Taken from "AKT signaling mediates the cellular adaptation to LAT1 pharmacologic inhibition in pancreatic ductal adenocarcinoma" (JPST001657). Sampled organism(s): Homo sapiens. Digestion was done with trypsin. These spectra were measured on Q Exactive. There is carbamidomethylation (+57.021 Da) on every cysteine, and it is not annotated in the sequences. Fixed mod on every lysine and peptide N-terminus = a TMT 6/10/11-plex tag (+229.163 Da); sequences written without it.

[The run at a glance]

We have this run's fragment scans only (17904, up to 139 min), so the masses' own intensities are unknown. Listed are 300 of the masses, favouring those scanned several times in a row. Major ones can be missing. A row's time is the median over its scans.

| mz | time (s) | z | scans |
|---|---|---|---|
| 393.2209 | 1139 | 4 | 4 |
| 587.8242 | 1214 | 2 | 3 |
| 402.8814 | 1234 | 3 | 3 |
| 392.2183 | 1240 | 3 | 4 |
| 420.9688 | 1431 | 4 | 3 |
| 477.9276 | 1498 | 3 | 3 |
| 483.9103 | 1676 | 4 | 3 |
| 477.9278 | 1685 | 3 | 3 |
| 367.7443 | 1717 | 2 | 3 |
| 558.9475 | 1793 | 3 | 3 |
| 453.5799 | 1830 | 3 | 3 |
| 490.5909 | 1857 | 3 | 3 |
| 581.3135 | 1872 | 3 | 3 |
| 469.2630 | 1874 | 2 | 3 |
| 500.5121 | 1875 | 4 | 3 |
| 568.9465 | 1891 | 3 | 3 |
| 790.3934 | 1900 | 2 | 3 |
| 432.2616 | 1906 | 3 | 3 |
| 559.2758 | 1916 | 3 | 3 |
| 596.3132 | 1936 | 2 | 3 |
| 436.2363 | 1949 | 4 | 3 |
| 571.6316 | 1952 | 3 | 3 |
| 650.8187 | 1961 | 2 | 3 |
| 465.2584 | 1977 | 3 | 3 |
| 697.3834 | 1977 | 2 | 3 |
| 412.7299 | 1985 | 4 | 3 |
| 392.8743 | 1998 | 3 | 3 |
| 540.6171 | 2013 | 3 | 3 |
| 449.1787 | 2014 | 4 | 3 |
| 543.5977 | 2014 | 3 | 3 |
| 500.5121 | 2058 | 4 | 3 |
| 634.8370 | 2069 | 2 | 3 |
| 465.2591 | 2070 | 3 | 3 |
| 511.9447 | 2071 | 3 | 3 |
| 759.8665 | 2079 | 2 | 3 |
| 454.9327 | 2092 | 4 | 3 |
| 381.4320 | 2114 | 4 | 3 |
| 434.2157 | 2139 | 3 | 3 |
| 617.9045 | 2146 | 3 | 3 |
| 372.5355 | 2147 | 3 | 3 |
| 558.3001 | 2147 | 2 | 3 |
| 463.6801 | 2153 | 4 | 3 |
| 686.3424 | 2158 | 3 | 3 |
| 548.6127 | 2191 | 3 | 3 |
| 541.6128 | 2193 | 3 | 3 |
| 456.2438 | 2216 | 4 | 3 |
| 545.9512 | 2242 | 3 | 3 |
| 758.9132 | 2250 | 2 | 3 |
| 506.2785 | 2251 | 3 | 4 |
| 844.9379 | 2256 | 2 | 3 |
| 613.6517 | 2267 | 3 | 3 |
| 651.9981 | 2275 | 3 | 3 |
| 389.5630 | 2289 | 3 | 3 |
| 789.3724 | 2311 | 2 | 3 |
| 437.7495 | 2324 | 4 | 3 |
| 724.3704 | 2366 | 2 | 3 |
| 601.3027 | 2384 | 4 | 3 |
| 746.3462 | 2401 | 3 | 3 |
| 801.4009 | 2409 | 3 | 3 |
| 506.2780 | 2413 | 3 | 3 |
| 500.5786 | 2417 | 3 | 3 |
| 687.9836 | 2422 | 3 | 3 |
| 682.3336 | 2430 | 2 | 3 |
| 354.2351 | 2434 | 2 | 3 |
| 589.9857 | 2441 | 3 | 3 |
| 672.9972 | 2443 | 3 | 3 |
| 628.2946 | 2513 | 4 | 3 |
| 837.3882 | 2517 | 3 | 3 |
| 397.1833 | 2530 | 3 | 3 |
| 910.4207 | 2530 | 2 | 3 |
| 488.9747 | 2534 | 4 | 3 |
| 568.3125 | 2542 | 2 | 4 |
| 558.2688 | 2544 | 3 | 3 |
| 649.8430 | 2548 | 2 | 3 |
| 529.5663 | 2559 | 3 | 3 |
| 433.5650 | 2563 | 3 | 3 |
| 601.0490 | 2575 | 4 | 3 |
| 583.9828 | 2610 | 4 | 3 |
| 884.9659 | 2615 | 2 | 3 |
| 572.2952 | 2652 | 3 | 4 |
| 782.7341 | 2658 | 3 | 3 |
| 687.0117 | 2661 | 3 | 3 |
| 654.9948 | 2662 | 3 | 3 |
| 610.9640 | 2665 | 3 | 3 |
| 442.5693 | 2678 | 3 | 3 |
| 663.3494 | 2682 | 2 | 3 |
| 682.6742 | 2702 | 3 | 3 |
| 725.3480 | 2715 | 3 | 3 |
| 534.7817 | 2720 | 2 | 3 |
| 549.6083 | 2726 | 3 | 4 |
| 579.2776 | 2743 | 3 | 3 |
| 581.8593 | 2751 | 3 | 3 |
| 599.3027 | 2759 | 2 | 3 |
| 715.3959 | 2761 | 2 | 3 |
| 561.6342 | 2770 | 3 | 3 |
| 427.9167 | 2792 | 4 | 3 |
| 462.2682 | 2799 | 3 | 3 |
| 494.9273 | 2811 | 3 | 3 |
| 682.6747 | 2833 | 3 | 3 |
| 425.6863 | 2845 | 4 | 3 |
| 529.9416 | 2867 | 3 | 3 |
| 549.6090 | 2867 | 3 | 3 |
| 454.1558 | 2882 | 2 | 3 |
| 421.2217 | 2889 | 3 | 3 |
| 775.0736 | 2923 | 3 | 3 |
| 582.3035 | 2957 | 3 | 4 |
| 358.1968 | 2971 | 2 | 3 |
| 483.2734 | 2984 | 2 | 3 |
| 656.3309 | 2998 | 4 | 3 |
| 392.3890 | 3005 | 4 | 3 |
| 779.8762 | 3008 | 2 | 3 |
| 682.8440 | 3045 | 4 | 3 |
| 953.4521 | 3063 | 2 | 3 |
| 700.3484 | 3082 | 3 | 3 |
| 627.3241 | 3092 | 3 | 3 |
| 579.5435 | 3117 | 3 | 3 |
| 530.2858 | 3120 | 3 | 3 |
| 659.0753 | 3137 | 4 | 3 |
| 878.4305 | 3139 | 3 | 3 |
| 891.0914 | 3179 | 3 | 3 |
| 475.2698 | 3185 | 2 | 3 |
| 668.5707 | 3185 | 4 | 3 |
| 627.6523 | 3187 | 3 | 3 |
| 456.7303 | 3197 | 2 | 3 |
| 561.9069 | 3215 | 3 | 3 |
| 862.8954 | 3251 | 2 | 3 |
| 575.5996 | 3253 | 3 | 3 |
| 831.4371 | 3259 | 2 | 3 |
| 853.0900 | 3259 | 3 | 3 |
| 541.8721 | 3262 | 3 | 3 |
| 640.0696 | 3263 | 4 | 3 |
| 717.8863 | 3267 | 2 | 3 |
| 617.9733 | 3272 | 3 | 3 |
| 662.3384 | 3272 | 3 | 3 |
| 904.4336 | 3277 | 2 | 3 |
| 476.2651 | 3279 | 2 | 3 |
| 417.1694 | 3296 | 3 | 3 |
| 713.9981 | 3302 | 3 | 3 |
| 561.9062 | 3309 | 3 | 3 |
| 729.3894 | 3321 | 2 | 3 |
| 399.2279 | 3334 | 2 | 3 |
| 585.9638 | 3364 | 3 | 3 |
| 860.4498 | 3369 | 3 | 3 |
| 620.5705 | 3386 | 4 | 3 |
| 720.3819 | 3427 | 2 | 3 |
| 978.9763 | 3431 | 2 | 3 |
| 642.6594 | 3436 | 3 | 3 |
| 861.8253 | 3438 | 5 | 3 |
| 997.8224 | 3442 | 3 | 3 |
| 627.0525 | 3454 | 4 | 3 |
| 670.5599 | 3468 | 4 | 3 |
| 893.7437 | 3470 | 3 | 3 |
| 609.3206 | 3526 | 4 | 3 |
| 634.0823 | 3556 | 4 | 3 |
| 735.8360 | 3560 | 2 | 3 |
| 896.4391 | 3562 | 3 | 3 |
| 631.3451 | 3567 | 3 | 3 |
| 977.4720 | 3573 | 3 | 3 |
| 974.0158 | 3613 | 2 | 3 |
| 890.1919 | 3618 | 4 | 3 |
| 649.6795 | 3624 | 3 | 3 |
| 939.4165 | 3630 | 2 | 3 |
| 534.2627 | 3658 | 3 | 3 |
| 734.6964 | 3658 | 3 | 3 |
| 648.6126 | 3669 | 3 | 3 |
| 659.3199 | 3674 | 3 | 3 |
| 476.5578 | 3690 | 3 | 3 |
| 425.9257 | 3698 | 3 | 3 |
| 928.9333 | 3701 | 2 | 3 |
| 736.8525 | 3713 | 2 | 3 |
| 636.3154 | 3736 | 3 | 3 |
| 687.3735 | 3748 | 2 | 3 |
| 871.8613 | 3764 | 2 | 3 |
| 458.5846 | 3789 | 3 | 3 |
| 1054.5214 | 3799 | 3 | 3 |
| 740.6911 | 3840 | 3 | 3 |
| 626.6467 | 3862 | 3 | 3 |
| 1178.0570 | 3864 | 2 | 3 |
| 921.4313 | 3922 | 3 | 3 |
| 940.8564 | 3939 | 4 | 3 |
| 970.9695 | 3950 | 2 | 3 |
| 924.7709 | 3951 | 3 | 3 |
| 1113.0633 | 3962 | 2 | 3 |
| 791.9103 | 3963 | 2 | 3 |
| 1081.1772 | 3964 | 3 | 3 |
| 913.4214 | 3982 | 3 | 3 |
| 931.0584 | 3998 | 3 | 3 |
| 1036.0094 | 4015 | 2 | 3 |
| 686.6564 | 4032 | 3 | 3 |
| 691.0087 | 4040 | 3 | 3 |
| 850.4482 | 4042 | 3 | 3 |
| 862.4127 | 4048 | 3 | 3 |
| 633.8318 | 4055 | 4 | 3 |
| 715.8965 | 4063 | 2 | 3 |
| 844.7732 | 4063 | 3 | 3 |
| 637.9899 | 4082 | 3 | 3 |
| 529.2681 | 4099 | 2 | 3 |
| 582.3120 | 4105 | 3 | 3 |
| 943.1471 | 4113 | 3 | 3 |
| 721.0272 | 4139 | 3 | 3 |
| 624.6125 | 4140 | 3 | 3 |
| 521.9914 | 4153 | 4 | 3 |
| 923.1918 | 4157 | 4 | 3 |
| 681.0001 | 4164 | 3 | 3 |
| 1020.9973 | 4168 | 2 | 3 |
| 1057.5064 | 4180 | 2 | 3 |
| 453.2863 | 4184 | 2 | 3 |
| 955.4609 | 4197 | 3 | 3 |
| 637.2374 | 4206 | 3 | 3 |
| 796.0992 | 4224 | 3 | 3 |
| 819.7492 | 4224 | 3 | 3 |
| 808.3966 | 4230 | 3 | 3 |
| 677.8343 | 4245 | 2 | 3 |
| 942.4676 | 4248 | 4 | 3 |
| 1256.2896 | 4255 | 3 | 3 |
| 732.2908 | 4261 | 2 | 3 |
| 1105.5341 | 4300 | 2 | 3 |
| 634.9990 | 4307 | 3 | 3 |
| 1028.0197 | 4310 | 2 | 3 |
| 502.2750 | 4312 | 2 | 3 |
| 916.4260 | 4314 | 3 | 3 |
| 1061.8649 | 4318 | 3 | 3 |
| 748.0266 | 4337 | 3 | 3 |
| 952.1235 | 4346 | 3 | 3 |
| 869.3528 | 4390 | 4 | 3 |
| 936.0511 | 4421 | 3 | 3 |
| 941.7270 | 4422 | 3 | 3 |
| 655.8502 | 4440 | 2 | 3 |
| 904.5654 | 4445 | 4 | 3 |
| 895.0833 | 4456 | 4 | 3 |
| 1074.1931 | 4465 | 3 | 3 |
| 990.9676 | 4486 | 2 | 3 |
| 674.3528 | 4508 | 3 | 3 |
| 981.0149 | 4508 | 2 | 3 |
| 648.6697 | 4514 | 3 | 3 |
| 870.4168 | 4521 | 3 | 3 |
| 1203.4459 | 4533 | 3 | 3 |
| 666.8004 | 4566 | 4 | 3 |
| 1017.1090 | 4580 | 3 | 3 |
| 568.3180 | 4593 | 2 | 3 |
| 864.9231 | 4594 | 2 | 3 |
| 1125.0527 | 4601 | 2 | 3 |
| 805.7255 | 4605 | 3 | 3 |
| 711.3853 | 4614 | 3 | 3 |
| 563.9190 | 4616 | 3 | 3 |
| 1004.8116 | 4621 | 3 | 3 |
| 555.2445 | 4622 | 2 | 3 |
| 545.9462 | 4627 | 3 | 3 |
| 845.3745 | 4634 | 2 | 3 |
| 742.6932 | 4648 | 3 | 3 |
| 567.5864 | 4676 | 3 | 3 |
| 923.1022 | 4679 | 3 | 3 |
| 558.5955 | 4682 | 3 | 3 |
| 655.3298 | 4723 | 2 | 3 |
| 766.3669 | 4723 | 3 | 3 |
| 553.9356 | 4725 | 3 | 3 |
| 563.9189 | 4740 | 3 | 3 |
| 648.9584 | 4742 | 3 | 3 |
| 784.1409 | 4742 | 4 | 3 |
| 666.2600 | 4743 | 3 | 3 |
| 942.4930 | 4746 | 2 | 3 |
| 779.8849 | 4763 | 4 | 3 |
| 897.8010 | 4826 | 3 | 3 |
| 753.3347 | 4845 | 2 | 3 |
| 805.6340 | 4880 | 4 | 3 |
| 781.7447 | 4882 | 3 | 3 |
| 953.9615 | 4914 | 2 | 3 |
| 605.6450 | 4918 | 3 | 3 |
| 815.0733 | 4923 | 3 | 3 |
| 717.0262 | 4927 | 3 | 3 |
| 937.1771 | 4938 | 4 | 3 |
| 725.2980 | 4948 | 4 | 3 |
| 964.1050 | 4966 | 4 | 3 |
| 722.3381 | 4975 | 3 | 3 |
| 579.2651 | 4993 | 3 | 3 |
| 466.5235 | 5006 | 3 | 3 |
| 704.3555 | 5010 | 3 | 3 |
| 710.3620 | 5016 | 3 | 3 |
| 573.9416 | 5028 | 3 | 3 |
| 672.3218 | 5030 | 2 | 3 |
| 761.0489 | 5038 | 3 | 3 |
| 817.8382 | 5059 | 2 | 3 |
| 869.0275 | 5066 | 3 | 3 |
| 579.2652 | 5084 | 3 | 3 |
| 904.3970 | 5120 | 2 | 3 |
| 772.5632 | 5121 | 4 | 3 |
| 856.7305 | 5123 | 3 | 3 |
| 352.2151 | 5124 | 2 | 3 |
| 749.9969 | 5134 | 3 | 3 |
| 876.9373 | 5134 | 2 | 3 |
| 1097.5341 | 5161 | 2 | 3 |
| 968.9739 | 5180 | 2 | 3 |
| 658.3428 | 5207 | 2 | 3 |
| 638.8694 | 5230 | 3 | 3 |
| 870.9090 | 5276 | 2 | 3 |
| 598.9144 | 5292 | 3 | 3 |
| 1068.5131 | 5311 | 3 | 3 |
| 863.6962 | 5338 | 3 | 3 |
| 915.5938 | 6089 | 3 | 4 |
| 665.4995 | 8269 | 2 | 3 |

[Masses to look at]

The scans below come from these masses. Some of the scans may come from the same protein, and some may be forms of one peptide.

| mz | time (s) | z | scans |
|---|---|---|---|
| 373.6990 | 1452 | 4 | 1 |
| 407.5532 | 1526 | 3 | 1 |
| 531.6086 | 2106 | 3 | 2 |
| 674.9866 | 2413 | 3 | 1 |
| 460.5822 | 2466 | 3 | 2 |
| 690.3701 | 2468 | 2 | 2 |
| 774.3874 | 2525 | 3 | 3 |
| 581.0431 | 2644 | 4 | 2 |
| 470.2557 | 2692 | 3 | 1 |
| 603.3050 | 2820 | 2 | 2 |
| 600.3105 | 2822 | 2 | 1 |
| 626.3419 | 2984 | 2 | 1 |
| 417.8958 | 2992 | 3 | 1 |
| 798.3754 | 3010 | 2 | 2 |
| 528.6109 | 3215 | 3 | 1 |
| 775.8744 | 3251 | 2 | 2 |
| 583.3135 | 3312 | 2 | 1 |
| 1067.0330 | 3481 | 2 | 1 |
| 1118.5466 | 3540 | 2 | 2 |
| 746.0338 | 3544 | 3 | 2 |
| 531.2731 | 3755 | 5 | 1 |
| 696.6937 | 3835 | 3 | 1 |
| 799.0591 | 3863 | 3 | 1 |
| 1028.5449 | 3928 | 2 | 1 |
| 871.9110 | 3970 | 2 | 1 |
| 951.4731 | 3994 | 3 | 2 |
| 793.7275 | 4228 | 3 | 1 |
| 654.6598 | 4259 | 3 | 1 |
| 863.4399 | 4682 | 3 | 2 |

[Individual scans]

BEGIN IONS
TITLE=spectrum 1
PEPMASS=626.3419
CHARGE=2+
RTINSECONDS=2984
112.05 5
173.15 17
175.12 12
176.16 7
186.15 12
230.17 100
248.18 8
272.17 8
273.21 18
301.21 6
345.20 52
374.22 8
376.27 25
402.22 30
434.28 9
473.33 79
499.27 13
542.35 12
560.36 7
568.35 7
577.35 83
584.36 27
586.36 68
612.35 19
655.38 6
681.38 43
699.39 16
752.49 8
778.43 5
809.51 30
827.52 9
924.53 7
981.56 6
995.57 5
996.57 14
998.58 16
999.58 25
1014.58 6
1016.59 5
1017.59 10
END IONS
Ranking:
  DGPIS[Phospho]PK: 0.99
Source protein: PH-interacting protein (PHIP, Q8WWQ0)
Peak identities:
* 230.17 = tag ion
* 345.20 = b1
* 374.22 = a2
* 376.27 = y1
* 402.22 = b2
* 473.33 = y2
* 499.27 = b3
* 542.35 = y3-H3PO4
* 577.35 = precursor-H3PO4++
* 584.36 = a4
* 612.35 = b4
* 681.38 = b5-H3PO4
* 752.49 = y5-H3PO4
* 778.43 = b6-H3PO4
* 809.51 = y6-H3PO4

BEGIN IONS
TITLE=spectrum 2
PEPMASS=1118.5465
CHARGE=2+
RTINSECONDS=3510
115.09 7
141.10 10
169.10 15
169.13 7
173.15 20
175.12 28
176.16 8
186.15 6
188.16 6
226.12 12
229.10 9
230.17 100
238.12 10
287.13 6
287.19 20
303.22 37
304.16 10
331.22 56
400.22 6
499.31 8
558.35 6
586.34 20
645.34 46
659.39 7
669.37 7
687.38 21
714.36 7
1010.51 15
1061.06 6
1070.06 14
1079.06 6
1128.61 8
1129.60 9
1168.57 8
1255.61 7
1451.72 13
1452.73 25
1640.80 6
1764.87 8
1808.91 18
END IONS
Ranking:
  TPASTPVSGTPQAS[Phospho]PMIER: 0.99
Source protein: BAR/IMD domain-containing adapter protein 2-like 1 (BAIAP2L1, Q9UHR4)
Peak identities:
* 141.10 = int. PA-CO
* 169.10 = int. PA
* 175.12 = y1
* 226.12 = int. PQ
* 229.10 = int. PM
* 230.17 = tag ion
* 287.13 = y2-NH3
* 303.22 = a1
* 304.16 = y2
* 331.22 = b1
* 400.22 = y3-NH3
* 499.31 = b3
* 558.35 = a4
* 586.34 = b4
* 645.34 = y5
* 659.39 = a5
* 669.37 = b5-H2O
* 687.38 = b5
* 714.36 = y6-H3PO4
* 1010.51 = y9-H3PO4
* 1128.61 = b10
* 1129.60 = b10 isotope
* 1168.57 = y11-H3PO4
* 1255.61 = y12-H3PO4
* 1451.72 = y14-H3PO4

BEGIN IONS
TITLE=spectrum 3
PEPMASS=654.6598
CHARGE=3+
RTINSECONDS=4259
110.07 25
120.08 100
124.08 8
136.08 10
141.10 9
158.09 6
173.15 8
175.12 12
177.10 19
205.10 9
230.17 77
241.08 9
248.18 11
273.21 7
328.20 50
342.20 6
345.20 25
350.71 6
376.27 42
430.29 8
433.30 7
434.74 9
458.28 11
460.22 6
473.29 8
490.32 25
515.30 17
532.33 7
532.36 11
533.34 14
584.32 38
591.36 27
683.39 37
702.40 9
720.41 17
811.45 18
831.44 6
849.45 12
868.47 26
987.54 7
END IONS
Ranking:
  DLGS[Phospho]VQGFEETNK: 0.99
Source protein: Zinc finger CCCH domain-containing protein 13 (ZC3H13, Q5T200)
Peak identities:
* 120.08 = imm(F)
* 177.10 = int. GF-CO
* 205.10 = int. GF
* 230.17 = tag ion
* 345.20 = b1
* 376.27 = y1
* 430.29 = a2
* 458.28 = b2
* 473.29 = y2-NH3
* 490.32 = y2
* 515.30 = b3
* 584.32 = b4-H3PO4
* 591.36 = y3
* 683.39 = b5-H3PO4
* 702.40 = y4-H2O
* 720.41 = y4
* 811.45 = b6-H3PO4
* 831.44 = y5-H2O
* 849.45 = y5
* 868.47 = b7-H3PO4

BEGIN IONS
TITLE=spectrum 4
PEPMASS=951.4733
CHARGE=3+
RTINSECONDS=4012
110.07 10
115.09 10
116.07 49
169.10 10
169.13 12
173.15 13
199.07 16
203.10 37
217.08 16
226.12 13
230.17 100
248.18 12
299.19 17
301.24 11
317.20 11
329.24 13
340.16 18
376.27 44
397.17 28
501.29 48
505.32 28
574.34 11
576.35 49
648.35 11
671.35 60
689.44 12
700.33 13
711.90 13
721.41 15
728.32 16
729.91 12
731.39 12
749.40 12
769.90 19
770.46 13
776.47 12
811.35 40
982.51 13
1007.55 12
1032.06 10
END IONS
Ranking:
  VGDST[Phospho]PVSEKPVSAAVDANASESP: 0.75
  VGDS[Phospho]TPVSEKPVSAAVDANASESP: 0.10
Positional isomers that this scan does not fully resolve.
Source protein: Golgi reassembly-stacking protein 2 (GORASP2, Q9H8Y8)
Peak identities under the best match:
* 116.07 = y1
* 203.10 = y2
* 230.17 = tag ion
* 301.24 = a1
* 329.24 = b1
* 501.29 = b3
* 574.34 = int. SEK
* 671.35 = b5-H3PO4
* 769.90 = b10++
* 770.46 = int. PVSEK
* 982.51 = b15++

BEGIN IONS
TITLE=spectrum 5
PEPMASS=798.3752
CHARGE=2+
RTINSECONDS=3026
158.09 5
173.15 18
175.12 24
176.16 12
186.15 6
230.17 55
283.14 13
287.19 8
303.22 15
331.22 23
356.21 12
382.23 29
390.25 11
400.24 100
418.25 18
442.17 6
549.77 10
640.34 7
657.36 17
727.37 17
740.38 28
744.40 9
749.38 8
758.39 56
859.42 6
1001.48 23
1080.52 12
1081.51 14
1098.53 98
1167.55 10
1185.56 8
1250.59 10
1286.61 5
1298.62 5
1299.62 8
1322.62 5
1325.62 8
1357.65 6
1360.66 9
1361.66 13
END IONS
Ranking:
  TS[Phospho]PPCSPANLSR: 0.98
Source protein: Choline-phosphate cytidylyltransferase A (PCYT1A, P49585)
Peak identities:
* 158.09 = y1-NH3
* 175.12 = y1
* 230.17 = tag ion
* 283.14 = int. PAN
* 303.22 = a1
* 331.22 = b1
* 400.24 = b2-H3PO4
* 442.17 = int. PPCS
* 549.77 = y10++
* 640.34 = y6-NH3
* 657.36 = y6
* 727.37 = y7-NH3
* 744.40 = y7
* 749.38 = precursor-H3PO4++
* 1001.48 = y9
* 1080.52 = y10-H2O
* 1081.51 = y10-NH3
* 1098.53 = y10
* 1167.55 = y11-H3PO4

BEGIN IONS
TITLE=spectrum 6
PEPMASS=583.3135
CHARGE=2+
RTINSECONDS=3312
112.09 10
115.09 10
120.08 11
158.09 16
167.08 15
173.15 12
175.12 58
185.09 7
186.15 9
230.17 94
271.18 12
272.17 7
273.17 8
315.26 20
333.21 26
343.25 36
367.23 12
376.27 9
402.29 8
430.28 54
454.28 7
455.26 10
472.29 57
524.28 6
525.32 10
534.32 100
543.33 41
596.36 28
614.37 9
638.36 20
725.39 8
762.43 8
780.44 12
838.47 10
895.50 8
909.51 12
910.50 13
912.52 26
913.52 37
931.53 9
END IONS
Ranking:
  LSPS[Phospho]PSLR: 0.95
Source protein: Zinc finger CCCH domain-containing protein 13 (ZC3H13, Q5T200)
Peak identities:
* 112.09 = imm(R-NH3)
* 158.09 = y1-NH3
* 167.08 = int. SP-H2O
* 175.12 = y1
* 185.09 = int. SP
* 230.17 = tag ion
* 271.18 = y2-NH3
* 315.26 = a1
* 343.25 = b1
* 402.29 = a2
* 430.28 = b2
* 454.28 = y4-H2O
* 455.26 = y4-NH3
* 472.29 = y4
* 534.32 = precursor-H3PO4++
* 596.36 = b4-H3PO4
* 638.36 = y6-H3PO4
* 725.39 = y7-H3PO4
* 780.44 = b6-H3PO4

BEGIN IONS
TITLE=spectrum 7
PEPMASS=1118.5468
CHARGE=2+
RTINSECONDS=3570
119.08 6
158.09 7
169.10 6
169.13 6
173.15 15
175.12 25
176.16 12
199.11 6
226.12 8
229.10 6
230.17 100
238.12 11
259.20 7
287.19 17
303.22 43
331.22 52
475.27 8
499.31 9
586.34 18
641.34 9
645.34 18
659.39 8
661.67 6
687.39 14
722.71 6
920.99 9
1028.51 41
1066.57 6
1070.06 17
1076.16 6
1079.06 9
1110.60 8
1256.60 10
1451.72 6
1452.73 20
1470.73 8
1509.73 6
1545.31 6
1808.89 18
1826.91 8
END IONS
Same precursor as scan 2. A modification may sit on another residue here, which would move the fragments between the two sites. Recurring here: scan 2's b1, b3, b4, b5, y1 and y5.
Ranking:
  TPASTPVSGT[Phospho]PQASPMIER: 0.60
  TPASTPVS[Phospho]GTPQASPMIER: 0.25
Positional isomers that this scan does not fully resolve.
Source protein: BAR/IMD domain-containing adapter protein 2-like 1 (BAIAP2L1, Q9UHR4)
Peak identities under the best match:
* 158.09 = y1-NH3
* 169.10 = int. PA
* 175.12 = y1
* 199.11 = int. TP
* 226.12 = int. PQ
* 229.10 = int. PM
* 230.17 = tag ion
* 303.22 = a1
* 331.22 = b1
* 499.31 = b3
* 586.34 = b4
* 645.34 = y5
* 659.39 = a5
* 687.39 = b5
* 1028.51 = y9
* 1110.60 = b10-H3PO4
* 1451.72 = y14-H3PO4

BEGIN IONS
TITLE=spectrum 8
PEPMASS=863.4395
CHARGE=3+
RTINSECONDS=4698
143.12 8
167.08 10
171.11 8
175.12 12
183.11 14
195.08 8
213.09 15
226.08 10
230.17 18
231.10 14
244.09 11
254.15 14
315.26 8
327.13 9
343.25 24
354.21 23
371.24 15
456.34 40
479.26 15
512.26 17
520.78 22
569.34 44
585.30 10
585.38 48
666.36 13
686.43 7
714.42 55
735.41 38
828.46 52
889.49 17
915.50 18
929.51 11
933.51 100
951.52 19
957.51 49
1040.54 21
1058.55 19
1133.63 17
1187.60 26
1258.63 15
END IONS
Ranking:
  LLEENETEAVTVPTPS[Phospho]PTPVR: 0.95
Source protein: BAR/IMD domain-containing adapter protein 2-like 1 (BAIAP2L1, Q9UHR4)
Peak identities:
* 143.12 = int. AV-CO
* 171.11 = int. AV
* 175.12 = y1
* 213.09 = int. ET-H2O
* 226.08 = int. EN-H2O
* 230.17 = tag ion
* 231.10 = int. ET
* 244.09 = int. EN
* 315.26 = a1
* 343.25 = b1
* 354.21 = y3-NH3
* 371.24 = y3
* 456.34 = b2
* 569.34 = y5
* 585.38 = b3
* 686.43 = a4
* 714.42 = b4
* 735.41 = y7-H3PO4
* 828.46 = b5
* 929.51 = a6
* 933.51 = y9-H3PO4
* 957.51 = b6
* 1040.54 = b7-H2O
* 1058.55 = b7
* 1133.63 = y11-H3PO4
* 1187.60 = b8
* 1258.63 = b9

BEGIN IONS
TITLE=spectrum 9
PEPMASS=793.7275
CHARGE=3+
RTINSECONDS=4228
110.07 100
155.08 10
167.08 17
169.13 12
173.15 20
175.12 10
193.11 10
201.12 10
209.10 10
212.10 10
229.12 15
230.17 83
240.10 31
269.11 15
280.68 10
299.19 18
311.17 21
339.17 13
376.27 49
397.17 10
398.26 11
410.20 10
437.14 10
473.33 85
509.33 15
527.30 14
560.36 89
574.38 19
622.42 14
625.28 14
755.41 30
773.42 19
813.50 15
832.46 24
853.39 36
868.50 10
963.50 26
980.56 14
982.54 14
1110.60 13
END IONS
Ranking:
  S[Phospho]VELDLNQAHMEETPK: 0.99
Source protein: Maternal embryonic leucine zipper kinase (MELK, Q14680)
Peak identities:
* 110.07 = imm(H)
* 201.12 = int. VE-CO
* 209.10 = int. AH
* 229.12 = int. VE
* 230.17 = tag ion
* 269.11 = int. HM
* 376.27 = y1
* 397.17 = b1
* 398.26 = b2-H3PO4
* 473.33 = y2
* 527.30 = b3-H3PO4
* 574.38 = y3
* 625.28 = b3
* 755.41 = b5-H3PO4
* 832.46 = y5
* 853.39 = b5
* 868.50 = b6-H3PO4
* 963.50 = y6
* 982.54 = b7-H3PO4
* 1110.60 = b8-H3PO4

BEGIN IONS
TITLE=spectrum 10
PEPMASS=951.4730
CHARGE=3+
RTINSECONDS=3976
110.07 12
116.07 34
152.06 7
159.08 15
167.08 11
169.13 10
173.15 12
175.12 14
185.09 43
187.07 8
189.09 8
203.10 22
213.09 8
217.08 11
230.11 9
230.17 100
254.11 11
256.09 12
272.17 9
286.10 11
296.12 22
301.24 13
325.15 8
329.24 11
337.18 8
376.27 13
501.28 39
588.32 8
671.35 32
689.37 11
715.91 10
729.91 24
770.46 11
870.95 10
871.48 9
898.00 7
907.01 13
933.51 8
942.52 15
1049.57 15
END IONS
Ranking:
  VGDSTPVSEKPVSAAVDANAS[Phospho]ESP: 0.50
  VGDSTPVSEKPVSAAVDANASES[Phospho]P: 0.40
Positional isomers that this scan does not fully resolve.
Source protein: Golgi reassembly-stacking protein 2 (GORASP2, Q9H8Y8)
Peak identities under the best match:
* 116.07 = y1
* 159.08 = int. SA
* 185.09 = y2-H2O
* 187.07 = int. DA
* 189.09 = int. ST
* 203.10 = y2
* 217.08 = int. SE
* 230.11 = int. SAA
* 230.17 = tag ion
* 301.24 = a1
* 329.24 = b1
* 501.28 = b3
* 588.32 = b4
* 671.35 = b5-H2O
* 689.37 = b5
* 729.91 = b10++
* 770.46 = int. PVSEK
* 871.48 = b13++
* 898.00 = b14-H2O++
* 907.01 = b14++
* 933.51 = b15-H2O++
* 942.52 = b15++
* 1049.57 = b17++

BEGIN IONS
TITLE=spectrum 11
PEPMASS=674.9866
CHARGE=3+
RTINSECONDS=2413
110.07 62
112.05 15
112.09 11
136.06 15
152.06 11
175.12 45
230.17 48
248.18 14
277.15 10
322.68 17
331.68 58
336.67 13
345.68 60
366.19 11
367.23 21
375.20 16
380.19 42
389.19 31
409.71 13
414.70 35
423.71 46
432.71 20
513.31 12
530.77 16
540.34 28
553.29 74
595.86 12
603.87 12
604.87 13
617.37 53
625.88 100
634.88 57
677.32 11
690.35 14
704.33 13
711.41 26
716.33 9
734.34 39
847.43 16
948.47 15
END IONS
Ranking:
  HADHSSLTLGSGS[Phospho]STTR: 0.25
  HADHSSLTLGSGSS[Phospho]TTR: 0.20
  HADHSSLTLGS[Phospho]GSSTTR: 0.20
  HADHSSLTLGSGSSTT[Phospho]R: 0.20
Positional isomers that this scan does not fully resolve.
Source protein: E3 ubiquitin-protein ligase HUWE1 (HUWE1, Q7Z6Z7)
Peak identities under the best match:
* 110.07 = imm(H)
* 112.09 = imm(R-NH3)
* 175.12 = y1
* 230.17 = tag ion
* 277.15 = b3++
* 336.67 = b4-H2O++
* 345.68 = b4++
* 367.23 = b1
* 380.19 = b5-H2O++
* 389.19 = b5++
* 423.71 = b6-H2O++
* 432.71 = b6++
* 530.77 = b8-H2O++
* 553.29 = b3
* 677.32 = y7-H3PO4
* 690.35 = b4
* 734.34 = y8-H3PO4
* 847.43 = y9-H3PO4
* 948.47 = y10-H3PO4

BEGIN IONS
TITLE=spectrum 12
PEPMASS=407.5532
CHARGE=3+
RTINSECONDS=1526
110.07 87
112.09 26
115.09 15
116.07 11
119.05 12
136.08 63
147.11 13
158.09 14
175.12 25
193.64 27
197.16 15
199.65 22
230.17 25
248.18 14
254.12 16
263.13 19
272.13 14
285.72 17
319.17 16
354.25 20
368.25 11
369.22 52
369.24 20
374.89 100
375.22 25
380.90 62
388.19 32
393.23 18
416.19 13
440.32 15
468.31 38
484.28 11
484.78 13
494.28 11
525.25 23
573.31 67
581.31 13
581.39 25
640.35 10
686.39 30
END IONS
Ranking:
  RVLHS[Phospho]GSR: 0.95
Source protein: Zinc finger CCCH domain-containing protein 13 (ZC3H13, Q5T200)
Peak identities:
* 110.07 = imm(H)
* 112.09 = imm(R-NH3)
* 158.09 = y1-NH3
* 175.12 = y1
* 193.64 = b1++
* 230.17 = tag ion
* 263.13 = y5-H3PO4++
* 319.17 = y3
* 368.25 = b4++
* 374.89 = precursor-H3PO4+++
* 388.19 = y4-H3PO4
* 468.31 = b2-NH3
* 525.25 = y5-H3PO4
* 581.39 = b3-NH3

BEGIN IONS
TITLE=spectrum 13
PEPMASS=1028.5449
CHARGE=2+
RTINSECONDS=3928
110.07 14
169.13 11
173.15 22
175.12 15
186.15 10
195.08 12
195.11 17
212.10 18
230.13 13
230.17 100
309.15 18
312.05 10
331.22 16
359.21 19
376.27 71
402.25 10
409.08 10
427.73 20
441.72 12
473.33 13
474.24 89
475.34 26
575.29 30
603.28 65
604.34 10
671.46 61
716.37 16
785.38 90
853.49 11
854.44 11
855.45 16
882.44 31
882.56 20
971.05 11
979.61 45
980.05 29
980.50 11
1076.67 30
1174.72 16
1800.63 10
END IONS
Ranking:
  EDEIS[Phospho]PPPPNPVVK: 0.99
Source protein: cAMP-dependent protein kinase type I-alpha regulatory subunit (PRKAR1A, P10644)
Peak identities:
* 195.11 = int. PP
* 212.10 = int. PN
* 230.17 = tag ion
* 309.15 = int. PPN
* 331.22 = a1
* 359.21 = b1
* 376.27 = y1
* 474.24 = b2
* 475.34 = y2
* 575.29 = a3
* 603.28 = b3
* 604.34 = int. PPNPVV
* 671.46 = y4
* 716.37 = b4
* 785.38 = b5-H3PO4
* 882.44 = b6-H3PO4
* 882.56 = y6
* 979.61 = y7
* 1076.67 = y8

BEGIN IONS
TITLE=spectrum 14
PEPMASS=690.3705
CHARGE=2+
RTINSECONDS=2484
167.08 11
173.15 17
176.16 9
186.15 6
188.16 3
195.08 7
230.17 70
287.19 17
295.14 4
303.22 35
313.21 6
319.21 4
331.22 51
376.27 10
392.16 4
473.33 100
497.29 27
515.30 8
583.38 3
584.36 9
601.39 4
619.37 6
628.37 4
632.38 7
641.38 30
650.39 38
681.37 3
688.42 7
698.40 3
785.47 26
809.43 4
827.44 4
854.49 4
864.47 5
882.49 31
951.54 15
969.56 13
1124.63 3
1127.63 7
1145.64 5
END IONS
Ranking:
  TPS[Phospho]PSQPK: 0.95
Source protein: Sister chromatid cohesion protein PDS5 homolog B (PDS5B, Q9NTI5)
Peak identities:
* 230.17 = tag ion
* 303.22 = a1
* 331.22 = b1
* 376.27 = y1
* 473.33 = y2
* 497.29 = b3-H3PO4
* 583.38 = y3-H2O
* 584.36 = y3-NH3
* 601.39 = y3
* 641.38 = precursor-H3PO4++
* 688.42 = y4
* 785.47 = y5
* 809.43 = b6-H3PO4
* 854.49 = y6-H3PO4
* 951.54 = y7-H3PO4

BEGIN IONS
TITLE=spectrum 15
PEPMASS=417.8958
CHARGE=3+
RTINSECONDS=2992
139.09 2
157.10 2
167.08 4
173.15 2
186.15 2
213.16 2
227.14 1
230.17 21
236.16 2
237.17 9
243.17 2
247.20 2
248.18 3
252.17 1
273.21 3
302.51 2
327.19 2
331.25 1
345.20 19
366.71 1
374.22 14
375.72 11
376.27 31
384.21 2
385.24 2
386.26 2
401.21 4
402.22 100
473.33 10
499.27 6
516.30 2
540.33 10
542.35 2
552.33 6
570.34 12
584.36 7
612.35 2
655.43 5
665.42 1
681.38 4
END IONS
The same neutral mass as scan 1, at another charge and at about the same time. Recurring here: scan 1's b1, b2, b3, b4, y1 and y2.
Ranking:
  DGPIS[Phospho]PK: 0.99
Source protein: PH-interacting protein (PHIP, Q8WWQ0)
Peak identities:
* 230.17 = tag ion
* 237.17 = y2++
* 345.20 = b1
* 374.22 = a2
* 376.27 = y1
* 384.21 = b2-H2O
* 385.24 = precursor-H3PO4+++
* 402.22 = b2
* 473.33 = y2
* 499.27 = b3
* 542.35 = y3-H3PO4
* 584.36 = a4
* 612.35 = b4
* 655.43 = y4-H3PO4
* 681.38 = b5-H3PO4

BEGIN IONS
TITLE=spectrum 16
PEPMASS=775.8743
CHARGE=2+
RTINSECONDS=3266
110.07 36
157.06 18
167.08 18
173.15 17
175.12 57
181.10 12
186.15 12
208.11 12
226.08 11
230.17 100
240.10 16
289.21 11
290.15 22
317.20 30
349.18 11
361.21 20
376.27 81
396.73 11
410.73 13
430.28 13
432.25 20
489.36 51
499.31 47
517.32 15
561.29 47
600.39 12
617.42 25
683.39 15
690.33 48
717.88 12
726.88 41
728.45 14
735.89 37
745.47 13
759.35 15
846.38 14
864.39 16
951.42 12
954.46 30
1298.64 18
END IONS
Ranking:
  SLS[Phospho]PSHLTEDR: 0.80
  SLSPS[Phospho]HLTEDR: 0.15
Positional isomers that this scan does not fully resolve.
Source protein: Zinc finger CCCH domain-containing protein 13 (ZC3H13, Q5T200)
Peak identities under the best match:
* 110.07 = imm(H)
* 175.12 = y1
* 230.17 = tag ion
* 289.21 = a1
* 290.15 = y2
* 317.20 = b1
* 410.73 = b6-H3PO4++
* 430.28 = b2
* 499.31 = b3-H3PO4
* 683.39 = b5-H3PO4
* 726.88 = precursor-H3PO4++
* 954.46 = y8

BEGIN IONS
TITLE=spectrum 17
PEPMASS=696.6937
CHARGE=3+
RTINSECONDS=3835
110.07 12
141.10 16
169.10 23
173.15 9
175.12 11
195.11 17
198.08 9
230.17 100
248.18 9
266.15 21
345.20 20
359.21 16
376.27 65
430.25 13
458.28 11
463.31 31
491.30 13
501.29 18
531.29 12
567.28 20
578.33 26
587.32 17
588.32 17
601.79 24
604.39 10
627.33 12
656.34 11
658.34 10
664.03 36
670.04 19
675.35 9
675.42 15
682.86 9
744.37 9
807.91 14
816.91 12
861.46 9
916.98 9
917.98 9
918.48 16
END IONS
Ranking:
  DLESTSRDS[Phospho]LALDK: 0.75
  DLES[Phospho]TSRDSLALDK: 0.15
  DLESTS[Phospho]RDSLALDK: 0.05
Positional isomers that this scan does not fully resolve.
Source protein: Zinc finger CCCH domain-containing protein 13 (ZC3H13, Q5T200)
Peak identities under the best match:
* 230.17 = tag ion
* 345.20 = b1
* 376.27 = y1
* 458.28 = b2
* 491.30 = y2
* 567.28 = b8++
* 587.32 = b3
* 601.79 = b9-H3PO4++
* 604.39 = y3
* 656.34 = b4-H2O
* 658.34 = b10-H3PO4++
* 664.03 = precursor-H3PO4+++
* 675.42 = y4
* 807.91 = b13-H3PO4++

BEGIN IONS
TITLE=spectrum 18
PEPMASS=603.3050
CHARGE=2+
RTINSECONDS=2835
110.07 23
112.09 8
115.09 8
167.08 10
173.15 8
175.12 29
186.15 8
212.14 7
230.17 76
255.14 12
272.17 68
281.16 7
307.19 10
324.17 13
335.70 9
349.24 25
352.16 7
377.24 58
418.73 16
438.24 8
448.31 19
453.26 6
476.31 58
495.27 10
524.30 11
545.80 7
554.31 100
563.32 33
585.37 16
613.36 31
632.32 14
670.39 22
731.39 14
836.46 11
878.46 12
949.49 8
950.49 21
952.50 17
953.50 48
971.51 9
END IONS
Ranking:
  FVHGPS[Phospho]PR: 0.99
Source protein: Zinc finger CCCH domain-containing protein 13 (ZC3H13, Q5T200)
Peak identities:
* 110.07 = imm(H)
* 112.09 = imm(R-NH3)
* 175.12 = y1
* 230.17 = tag ion
* 255.14 = y2-NH3
* 272.17 = y2
* 335.70 = b4++
* 349.24 = a1
* 377.24 = b1
* 418.73 = b6-H3PO4++
* 438.24 = y4-H3PO4
* 448.31 = a2
* 476.31 = b2
* 495.27 = y5-H3PO4
* 554.31 = precursor-H3PO4++
* 585.37 = a3
* 613.36 = b3
* 632.32 = y6-H3PO4
* 670.39 = b4
* 731.39 = y7-H3PO4
* 836.46 = b6-H3PO4

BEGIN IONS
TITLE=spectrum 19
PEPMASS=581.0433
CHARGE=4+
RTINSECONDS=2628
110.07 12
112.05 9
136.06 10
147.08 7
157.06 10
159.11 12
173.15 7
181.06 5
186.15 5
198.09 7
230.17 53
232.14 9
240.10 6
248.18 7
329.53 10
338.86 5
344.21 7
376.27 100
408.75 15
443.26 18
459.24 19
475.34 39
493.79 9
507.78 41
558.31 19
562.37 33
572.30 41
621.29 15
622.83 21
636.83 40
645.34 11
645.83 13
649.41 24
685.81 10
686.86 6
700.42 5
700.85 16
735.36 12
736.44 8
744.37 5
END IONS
Ranking:
  NDKS[Phospho]EEEQSSSSVK: 0.99
Source protein: Heterogeneous nuclear ribonucleoproteins C1/C2 (HNRNPC, P07910)
Peak identities:
* 230.17 = tag ion
* 344.21 = b1
* 376.27 = y1
* 408.75 = b3++
* 443.26 = b4-H3PO4++
* 459.24 = b2
* 475.34 = y2
* 507.78 = b5-H3PO4++
* 562.37 = y3
* 572.30 = b6-H3PO4++
* 621.29 = b6++
* 636.83 = b7-H3PO4++
* 649.41 = y4
* 685.81 = b7++
* 700.85 = b8-H3PO4++
* 736.44 = y5
* 744.37 = b9-H3PO4++

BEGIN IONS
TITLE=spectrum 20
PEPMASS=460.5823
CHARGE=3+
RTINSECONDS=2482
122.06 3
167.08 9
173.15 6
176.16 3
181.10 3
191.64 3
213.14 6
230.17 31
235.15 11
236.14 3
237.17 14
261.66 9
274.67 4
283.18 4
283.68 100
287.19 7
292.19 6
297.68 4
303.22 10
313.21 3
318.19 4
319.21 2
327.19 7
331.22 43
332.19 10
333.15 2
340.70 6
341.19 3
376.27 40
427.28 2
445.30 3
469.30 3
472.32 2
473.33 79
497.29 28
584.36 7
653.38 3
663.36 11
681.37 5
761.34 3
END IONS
Same neutral mass as scan 14, in a different charge state and at about the same time. The peaks in common include that scan's b1, y1 and y2.
Ranking:
  TPS[Phospho]PSQPK: 0.98
Source protein: Sister chromatid cohesion protein PDS5 homolog B (PDS5B, Q9NTI5)
Peak identities:
* 230.17 = tag ion
* 237.17 = y2++
* 303.22 = a1
* 331.22 = b1
* 376.27 = y1
* 473.33 = y2
* 497.29 = b3-H3PO4
* 584.36 = y3-NH3
* 681.37 = b5-H3PO4
* 761.34 = b5-H2O

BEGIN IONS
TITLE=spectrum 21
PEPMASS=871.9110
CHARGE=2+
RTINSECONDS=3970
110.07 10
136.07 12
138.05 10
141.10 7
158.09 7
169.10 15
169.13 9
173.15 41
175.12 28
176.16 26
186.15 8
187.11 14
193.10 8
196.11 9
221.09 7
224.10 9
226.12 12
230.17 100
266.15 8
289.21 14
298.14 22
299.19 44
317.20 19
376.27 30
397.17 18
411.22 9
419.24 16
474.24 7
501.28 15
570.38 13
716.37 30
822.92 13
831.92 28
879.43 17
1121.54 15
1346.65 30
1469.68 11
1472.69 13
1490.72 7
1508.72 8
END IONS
Ranking:
  S[Phospho]PQNQYPAELMR: 0.99
Source protein: DNA replication licensing factor MCM7 (MCM7, P33993)
Peak identities:
* 136.07 = imm(Y)
* 158.09 = y1-NH3
* 175.12 = y1
* 230.17 = tag ion
* 298.14 = int. PAE
* 397.17 = b1
* 411.22 = int. PAEL
* 419.24 = y3
* 716.37 = y6
* 822.92 = precursor-H3PO4++
* 879.43 = y7
* 1121.54 = y9
* 1346.65 = y11

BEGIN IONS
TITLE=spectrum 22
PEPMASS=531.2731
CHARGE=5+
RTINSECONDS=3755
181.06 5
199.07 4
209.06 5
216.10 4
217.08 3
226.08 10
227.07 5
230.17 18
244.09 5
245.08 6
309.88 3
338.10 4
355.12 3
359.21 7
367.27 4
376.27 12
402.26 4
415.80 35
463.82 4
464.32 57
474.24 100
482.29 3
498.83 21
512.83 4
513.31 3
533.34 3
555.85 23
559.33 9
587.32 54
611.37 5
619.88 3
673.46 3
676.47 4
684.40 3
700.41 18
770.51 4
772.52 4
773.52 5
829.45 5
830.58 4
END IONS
Ranking:
  EDILENEDEQNS[Phospho]PPKK: 0.99
Source protein: Sister chromatid cohesion protein PDS5 homolog B (PDS5B, Q9NTI5)
Peak identities:
* 216.10 = int. EN-CO
* 217.08 = int. ED-CO
* 226.08 = int. EN-H2O
* 227.07 = int. ED-H2O
* 230.17 = tag ion
* 244.09 = int. EN
* 245.08 = int. ED
* 309.88 = y4+++
* 359.21 = b1
* 367.27 = y2++
* 376.27 = y1
* 415.80 = y3++
* 464.32 = y4++
* 474.24 = b2
* 498.83 = y5-H3PO4++
* 555.85 = y6-H3PO4++
* 559.33 = a3
* 587.32 = b3
* 619.88 = y7-H3PO4++
* 684.40 = y8-H3PO4++
* 700.41 = b4
* 829.45 = b5
* 830.58 = y3

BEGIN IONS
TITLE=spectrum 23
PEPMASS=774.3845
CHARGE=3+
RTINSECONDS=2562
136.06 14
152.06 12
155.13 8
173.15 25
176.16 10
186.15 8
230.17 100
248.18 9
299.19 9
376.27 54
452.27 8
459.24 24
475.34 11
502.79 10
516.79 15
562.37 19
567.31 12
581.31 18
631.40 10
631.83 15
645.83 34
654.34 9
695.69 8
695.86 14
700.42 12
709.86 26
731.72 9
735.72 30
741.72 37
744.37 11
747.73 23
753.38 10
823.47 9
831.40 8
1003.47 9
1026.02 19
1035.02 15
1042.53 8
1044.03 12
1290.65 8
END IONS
The same neutral mass as scan 19, at another charge. A modification may sit on another residue here, which would move the fragments between the two sites. Recurring here: scan 19's b2, y1, y2 and y3.
Ranking:
  NDKSEEEQSSS[Phospho]SVK: 0.75
  NDKSEEEQS[Phospho]SSSVK: 0.10
  NDKSEEEQSS[Phospho]SSVK: 0.10
Positional isomers that this scan does not fully resolve.
Source protein: Heterogeneous nuclear ribonucleoproteins C1/C2 (HNRNPC, P07910)
Peak identities under the best match:
* 230.17 = tag ion
* 376.27 = y1
* 452.27 = b4++
* 459.24 = b2
* 475.34 = y2
* 516.79 = b5++
* 562.37 = y3
* 581.31 = b6++
* 631.40 = y4-H3PO4
* 645.83 = b7++
* 709.86 = b8++
* 741.72 = precursor-H3PO4+++
* 744.37 = b9-H2O++
* 753.38 = b9++
* 831.40 = b11-H3PO4++
* 1290.65 = b7

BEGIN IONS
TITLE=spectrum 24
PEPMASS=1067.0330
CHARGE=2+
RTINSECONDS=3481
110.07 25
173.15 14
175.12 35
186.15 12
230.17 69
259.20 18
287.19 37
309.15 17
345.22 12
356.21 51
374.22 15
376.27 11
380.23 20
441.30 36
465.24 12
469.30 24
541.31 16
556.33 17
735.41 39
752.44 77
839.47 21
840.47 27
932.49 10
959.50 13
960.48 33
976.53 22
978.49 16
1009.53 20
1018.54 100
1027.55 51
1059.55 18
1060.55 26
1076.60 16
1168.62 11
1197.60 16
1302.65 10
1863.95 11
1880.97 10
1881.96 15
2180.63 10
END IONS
Ranking:
  GSIS[Phospho]STSEVHSPPNVGLR: 0.50
  GS[Phospho]ISSTSEVHSPPNVGLR: 0.35
  GSISS[Phospho]TSEVHSPPNVGLR: 0.10
Positional isomers that this scan does not fully resolve.
Source protein: PH-interacting protein (PHIP, Q8WWQ0)
Peak identities under the best match:
* 110.07 = imm(H)
* 175.12 = y1
* 230.17 = tag ion
* 259.20 = a1
* 287.19 = b1
* 309.15 = int. PPN
* 345.22 = y3
* 356.21 = b2-H2O
* 374.22 = b2
* 465.24 = int. PPNVG
* 469.30 = b3-H2O
* 541.31 = y5-NH3
* 556.33 = b4-H3PO4
* 735.41 = y7-NH3
* 752.44 = y7
* 839.47 = y8
* 959.50 = y9-NH3
* 960.48 = b8-H3PO4
* 976.53 = y9
* 1059.55 = b9-H3PO4

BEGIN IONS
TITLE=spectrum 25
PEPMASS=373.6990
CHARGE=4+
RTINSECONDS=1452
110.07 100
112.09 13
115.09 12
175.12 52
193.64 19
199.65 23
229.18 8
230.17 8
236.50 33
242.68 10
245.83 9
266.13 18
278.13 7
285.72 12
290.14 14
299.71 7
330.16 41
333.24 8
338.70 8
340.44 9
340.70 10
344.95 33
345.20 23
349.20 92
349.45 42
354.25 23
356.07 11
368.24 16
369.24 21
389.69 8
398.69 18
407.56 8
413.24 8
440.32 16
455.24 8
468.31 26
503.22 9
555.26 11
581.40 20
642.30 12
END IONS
Against scan 12, the neutral mass is about 271.13 Da heavier. Shared peaks include scan 12's b1++, b4++ and y1.
Ranking:
  RVLHSGS[Phospho]RDR: 0.75
  RVLHS[Phospho]GSRDR: 0.20
Positional isomers that this scan does not fully resolve.
Source protein: Zinc finger CCCH domain-containing protein 13 (ZC3H13, Q5T200)
Peak identities under the best match:
* 110.07 = imm(H)
* 112.09 = imm(R-NH3)
* 175.12 = y1
* 193.64 = b1++
* 230.17 = tag ion
* 245.83 = b4+++
* 290.14 = y2
* 299.71 = b3++
* 330.16 = y6-H3PO4++
* 349.20 = precursor-H3PO4++++
* 349.45 = precursor-H3PO4++++ isotope
* 368.24 = b4++
* 398.69 = y7-H3PO4++
* 455.24 = y8-H3PO4++
* 468.31 = b2-NH3
* 581.40 = b3-NH3

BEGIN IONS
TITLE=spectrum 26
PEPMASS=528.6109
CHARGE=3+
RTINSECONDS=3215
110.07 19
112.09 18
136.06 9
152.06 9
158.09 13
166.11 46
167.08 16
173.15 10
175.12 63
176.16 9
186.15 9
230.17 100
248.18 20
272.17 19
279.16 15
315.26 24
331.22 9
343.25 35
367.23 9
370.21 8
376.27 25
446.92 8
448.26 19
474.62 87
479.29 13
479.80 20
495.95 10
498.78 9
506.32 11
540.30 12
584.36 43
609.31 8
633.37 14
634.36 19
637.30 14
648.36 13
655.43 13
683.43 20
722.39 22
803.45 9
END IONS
Ranking:
  LM[Oxidation]TGVIS[Phospho]PERR: 0.99
Source protein: Maternal embryonic leucine zipper kinase (MELK, Q14680)
Peak identities:
* 112.09 = imm(R-NH3)
* 158.09 = y1-NH3
* 166.11 = y2++
* 175.12 = y1
* 230.17 = tag ion
* 279.16 = y4++
* 315.26 = a1
* 331.22 = y2
* 343.25 = b1
* 370.21 = y6-H3PO4++
* 448.26 = y8-H3PO4++
* 495.95 = precursor-H3PO4+++
* 498.78 = y9-H3PO4++
* 584.36 = b4-CH4SO
* 648.36 = b4
* 683.43 = b5-CH4SO

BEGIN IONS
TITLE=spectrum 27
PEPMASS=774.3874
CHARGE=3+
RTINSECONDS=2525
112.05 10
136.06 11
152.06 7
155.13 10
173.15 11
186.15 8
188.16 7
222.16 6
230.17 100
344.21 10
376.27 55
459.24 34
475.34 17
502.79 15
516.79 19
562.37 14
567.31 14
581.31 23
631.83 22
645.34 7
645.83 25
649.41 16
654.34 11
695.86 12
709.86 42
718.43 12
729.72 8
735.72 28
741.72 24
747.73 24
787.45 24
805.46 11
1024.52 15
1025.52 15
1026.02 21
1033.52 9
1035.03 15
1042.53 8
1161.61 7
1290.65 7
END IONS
The same neutral mass as scan 19, in a different charge state, but 2 min earlier. A modification may sit on another residue here, which would move the fragments between the two sites. Recurring here: that scan's b1, b2, y1, y2, y3 and y4.
Ranking:
  NDKSEEEQSS[Phospho]SSVK: 0.80
  NDKSEEEQS[Phospho]SSSVK: 0.10
  NDKSEEEQSSS[Phospho]SVK: 0.05
Positional isomers that this scan does not fully resolve.
Source protein: Heterogeneous nuclear ribonucleoproteins C1/C2 (HNRNPC, P07910)
Peak identities under the best match:
* 230.17 = tag ion
* 344.21 = b1
* 376.27 = y1
* 459.24 = b2
* 475.34 = y2
* 516.79 = b5++
* 562.37 = y3
* 581.31 = b6++
* 645.83 = b7++
* 649.41 = y4
* 709.86 = b8++
* 718.43 = y5-H3PO4
* 741.72 = precursor-H3PO4+++
* 805.46 = y6-H3PO4
* 1161.61 = b6
* 1290.65 = b7

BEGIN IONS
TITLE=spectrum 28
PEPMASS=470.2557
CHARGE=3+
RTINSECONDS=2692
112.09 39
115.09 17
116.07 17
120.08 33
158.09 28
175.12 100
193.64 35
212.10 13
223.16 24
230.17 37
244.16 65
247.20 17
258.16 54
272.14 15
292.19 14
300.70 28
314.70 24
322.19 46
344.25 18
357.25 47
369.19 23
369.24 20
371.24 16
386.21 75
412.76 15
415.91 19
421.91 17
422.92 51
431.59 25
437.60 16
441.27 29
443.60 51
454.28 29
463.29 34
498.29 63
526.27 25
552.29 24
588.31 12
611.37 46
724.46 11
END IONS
Ranking:
  REILT[Phospho]TPNR: 0.70
  REILTT[Phospho]PNR: 0.30
Positional isomers that this scan does not fully resolve.
Source protein: Maternal embryonic leucine zipper kinase (MELK, Q14680)
Peak identities under the best match:
* 112.09 = imm(R-NH3)
* 158.09 = y1-NH3
* 175.12 = y1
* 193.64 = b1++
* 212.10 = int. PN
* 230.17 = tag ion
* 258.16 = b2++
* 272.14 = y2-NH3
* 314.70 = b3++
* 369.19 = y3-NH3
* 371.24 = b4++
* 386.21 = y3
* 412.76 = b5-H3PO4++
* 437.60 = precursor-H3PO4+++
* 463.29 = b6-H3PO4++
* 498.29 = b2-NH3
* 552.29 = b7-NH3++
* 611.37 = b3-NH3
* 724.46 = b4-NH3

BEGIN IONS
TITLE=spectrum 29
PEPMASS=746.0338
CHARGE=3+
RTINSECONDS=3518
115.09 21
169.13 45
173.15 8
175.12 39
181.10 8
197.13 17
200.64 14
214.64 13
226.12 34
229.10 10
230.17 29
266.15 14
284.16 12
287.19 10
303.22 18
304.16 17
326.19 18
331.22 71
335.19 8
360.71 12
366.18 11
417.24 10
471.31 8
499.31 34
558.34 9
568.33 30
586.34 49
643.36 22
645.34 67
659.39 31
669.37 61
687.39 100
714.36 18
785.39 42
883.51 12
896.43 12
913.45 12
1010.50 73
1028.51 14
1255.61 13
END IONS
The same neutral mass as scan 2, at another charge and at about the same time. Recurring here: scan 2's b1, b3, b4, b5, y1, y2 and y5.
Ranking:
  TPASTPVSGTPQAS[Phospho]PMIER: 0.99
Source protein: BAR/IMD domain-containing adapter protein 2-like 1 (BAIAP2L1, Q9UHR4)
Peak identities:
* 169.13 = int. PV-CO
* 175.12 = y1
* 197.13 = int. PV
* 226.12 = int. PQ
* 229.10 = int. PM
* 230.17 = tag ion
* 266.15 = int. PVS-H2O
* 284.16 = int. PVS
* 303.22 = a1
* 304.16 = y2
* 331.22 = b1
* 417.24 = y3
* 471.31 = a3
* 499.31 = b3
* 558.34 = a4
* 568.33 = b4-H2O
* 586.34 = b4
* 645.34 = y5
* 659.39 = a5
* 669.37 = b5-H2O
* 687.39 = b5
* 714.36 = y6-H3PO4
* 785.39 = y7-H3PO4
* 883.51 = b7
* 913.45 = y8-H3PO4
* 1010.50 = y9-H3PO4
* 1255.61 = y12-H3PO4

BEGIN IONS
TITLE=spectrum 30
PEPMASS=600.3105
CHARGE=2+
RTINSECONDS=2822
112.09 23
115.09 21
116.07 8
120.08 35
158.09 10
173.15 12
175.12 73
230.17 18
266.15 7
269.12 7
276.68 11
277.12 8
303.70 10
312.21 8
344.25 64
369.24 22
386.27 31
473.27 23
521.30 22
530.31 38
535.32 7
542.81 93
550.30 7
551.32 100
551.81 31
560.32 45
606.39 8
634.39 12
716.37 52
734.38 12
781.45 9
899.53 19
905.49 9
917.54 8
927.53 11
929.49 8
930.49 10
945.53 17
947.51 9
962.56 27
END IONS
Ranking:
  RPS[Phospho]VFER: 0.98
Source protein: Zinc finger CCCH domain-containing protein 13 (ZC3H13, Q5T200)
Peak identities:
* 112.09 = imm(R-NH3)
* 120.08 = imm(F)
* 158.09 = y1-NH3
* 175.12 = y1
* 230.17 = tag ion
* 386.27 = b1
* 550.30 = y4
* 551.32 = precursor-H3PO4++
* 716.37 = y6-H3PO4
* 927.53 = b6-H3PO4

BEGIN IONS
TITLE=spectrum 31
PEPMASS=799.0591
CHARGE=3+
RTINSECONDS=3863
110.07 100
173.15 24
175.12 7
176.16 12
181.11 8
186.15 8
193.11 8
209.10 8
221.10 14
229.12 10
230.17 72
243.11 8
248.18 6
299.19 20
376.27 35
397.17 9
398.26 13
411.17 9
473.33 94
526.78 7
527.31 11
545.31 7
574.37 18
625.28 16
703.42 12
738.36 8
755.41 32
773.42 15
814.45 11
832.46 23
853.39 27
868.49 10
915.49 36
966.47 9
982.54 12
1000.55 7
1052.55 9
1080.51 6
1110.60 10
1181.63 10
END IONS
Relative to scan 9, the neutral mass is about 15.99 Da heavier. Shared peaks include scan 9's b1, b3, b5, y1, y2, y3 and y5.
Ranking:
  S[Phospho]VELDLNQAHM[Oxidation]EETPK: 0.99
Source protein: Maternal embryonic leucine zipper kinase (MELK, Q14680)
Peak identities:
* 110.07 = imm(H)
* 181.11 = int. AH-CO
* 209.10 = int. AH
* 229.12 = int. VE
* 230.17 = tag ion
* 243.11 = int. NQ
* 376.27 = y1
* 397.17 = b1
* 398.26 = b2-H3PO4
* 473.33 = y2
* 574.37 = y3
* 625.28 = b3
* 703.42 = y4
* 738.36 = b4
* 755.41 = b5-H3PO4
* 814.45 = y5-H2O
* 832.46 = y5
* 853.39 = b5
* 868.49 = b6-H3PO4
* 915.49 = y6-CH4SO
* 966.47 = b6
* 982.54 = b7-H3PO4
* 1052.55 = y7-CH4SO
* 1080.51 = b7
* 1110.60 = b8-H3PO4
* 1181.63 = b9-H3PO4

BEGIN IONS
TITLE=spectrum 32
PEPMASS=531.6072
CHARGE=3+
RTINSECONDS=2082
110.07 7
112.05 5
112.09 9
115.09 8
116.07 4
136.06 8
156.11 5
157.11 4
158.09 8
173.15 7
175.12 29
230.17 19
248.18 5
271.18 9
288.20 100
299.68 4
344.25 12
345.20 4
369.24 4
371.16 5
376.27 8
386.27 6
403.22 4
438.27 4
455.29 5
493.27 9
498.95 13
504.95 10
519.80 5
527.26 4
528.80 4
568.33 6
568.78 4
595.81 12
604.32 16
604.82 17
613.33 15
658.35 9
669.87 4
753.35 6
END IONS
Ranking:
  RS[Phospho]PERPTGDLR: 0.99
Source protein: Zinc finger CCCH domain-containing protein 13 (ZC3H13, Q5T200)
Peak identities:
* 112.09 = imm(R-NH3)
* 157.11 = y1-H2O
* 158.09 = y1-NH3
* 175.12 = y1
* 230.17 = tag ion
* 271.18 = y2-NH3
* 288.20 = y2
* 371.16 = int. PTGD
* 386.27 = b1
* 455.29 = b2-H3PO4
* 498.95 = precursor-H3PO4+++
* 604.32 = b9-H3PO4++
* 658.35 = y6

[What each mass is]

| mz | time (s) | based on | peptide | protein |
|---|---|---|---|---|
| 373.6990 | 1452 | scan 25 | RVLHSGS[Phospho]RDR (site uncertain) | ZC3H13 |
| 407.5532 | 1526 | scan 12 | RVLHS[Phospho]GSR | ZC3H13 |
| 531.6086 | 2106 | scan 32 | RS[Phospho]PERPTGDLR | ZC3H13 |
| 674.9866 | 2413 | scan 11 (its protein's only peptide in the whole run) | HADHSSLTLGSGS[Phospho]STTR (site uncertain) | HUWE1 (rests on one peptide) |
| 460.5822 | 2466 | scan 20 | TPS[Phospho]PSQPK | PDS5B |
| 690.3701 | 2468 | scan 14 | TPS[Phospho]PSQPK | PDS5B |
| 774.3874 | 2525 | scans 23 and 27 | NDKSEEEQSS[Phospho]SSVK (site uncertain) | HNRNPC |
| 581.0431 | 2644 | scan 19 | NDKS[Phospho]EEEQSSSSVK | HNRNPC |
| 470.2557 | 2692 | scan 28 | REILT[Phospho]TPNR (site uncertain) | MELK |
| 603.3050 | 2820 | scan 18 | FVHGPS[Phospho]PR | ZC3H13 |
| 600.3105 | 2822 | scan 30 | RPS[Phospho]VFER | ZC3H13 |
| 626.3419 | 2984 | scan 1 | DGPIS[Phospho]PK | PHIP |
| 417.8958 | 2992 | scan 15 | DGPIS[Phospho]PK | PHIP |
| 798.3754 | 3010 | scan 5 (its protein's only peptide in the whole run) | TS[Phospho]PPCSPANLSR | PCYT1A (rests on one peptide) |
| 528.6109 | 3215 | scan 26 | LM[Oxidation]TGVIS[Phospho]PERR | MELK |
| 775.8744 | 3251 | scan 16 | SLS[Phospho]PSHLTEDR (site uncertain) | ZC3H13 |
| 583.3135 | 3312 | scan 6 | LSPS[Phospho]PSLR | ZC3H13 |
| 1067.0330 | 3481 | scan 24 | GSIS[Phospho]STSEVHSPPNVGLR (site uncertain) | PHIP |
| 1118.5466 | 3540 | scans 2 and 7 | TPASTPVSGTPQAS[Phospho]PMIER | BAIAP2L1 |
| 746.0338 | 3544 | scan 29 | TPASTPVSGTPQAS[Phospho]PMIER | BAIAP2L1 |
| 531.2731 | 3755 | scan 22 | EDILENEDEQNS[Phospho]PPKK | PDS5B |
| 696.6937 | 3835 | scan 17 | DLESTSRDS[Phospho]LALDK (site uncertain) | ZC3H13 |
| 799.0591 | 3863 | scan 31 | S[Phospho]VELDLNQAHM[Oxidation]EETPK | MELK |
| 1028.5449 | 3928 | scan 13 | EDEIS[Phospho]PPPPNPVVK | PRKAR1A |
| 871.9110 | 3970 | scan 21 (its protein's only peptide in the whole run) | S[Phospho]PQNQYPAELMR | MCM7 (rests on one peptide) |
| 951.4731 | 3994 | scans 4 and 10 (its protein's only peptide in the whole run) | VGDST[Phospho]PVSEKPVSAAVDANASESP (site uncertain) | GORASP2 (rests on one peptide) |
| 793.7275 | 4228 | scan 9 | S[Phospho]VELDLNQAHMEETPK | MELK |
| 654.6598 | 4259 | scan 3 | DLGS[Phospho]VQGFEETNK | ZC3H13 |
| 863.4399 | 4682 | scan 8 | LLEENETEAVTVPTPS[Phospho]PTPVR | BAIAP2L1 |

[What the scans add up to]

- Scans 1, 15 and 24: 2 peptides of PH-interacting protein (PHIP, Q8WWQ0). These scans cover residues 673-690 and 907-913 of its 1821 residues.
- Scans 2, 7, 8 and 29: 2 peptides of BAR/IMD domain-containing adapter protein 2-like 1 (BAIAP2L1, Q9UHR4). These scans cover residues 248-266 and 399-419 of its 511 residues.
- Scans 3, 6, 12, 16, 17, 18, 25, 30 and 32: 9 peptides of Zinc finger CCCH domain-containing protein 13 (ZC3H13, Q5T200). These scans cover residues 23-29, 59-66, 76-86, 206-213, 875-885, 1226-1235, 1401-1414 and 1420-1432 of its 1668 residues.
- Scans 9, 26, 28 and 31: 3 peptides of Maternal embryonic leucine zipper kinase (MELK, Q14680). These scans cover residues 455-463, 492-502 and 505-520 of its 651 residues.
- Scans 14, 20 and 22: 2 peptides of Sister chromatid cohesion protein PDS5 homolog B (PDS5B, Q9NTI5). These scans cover residues 1272-1287 and 1381-1388 of its 1447 residues.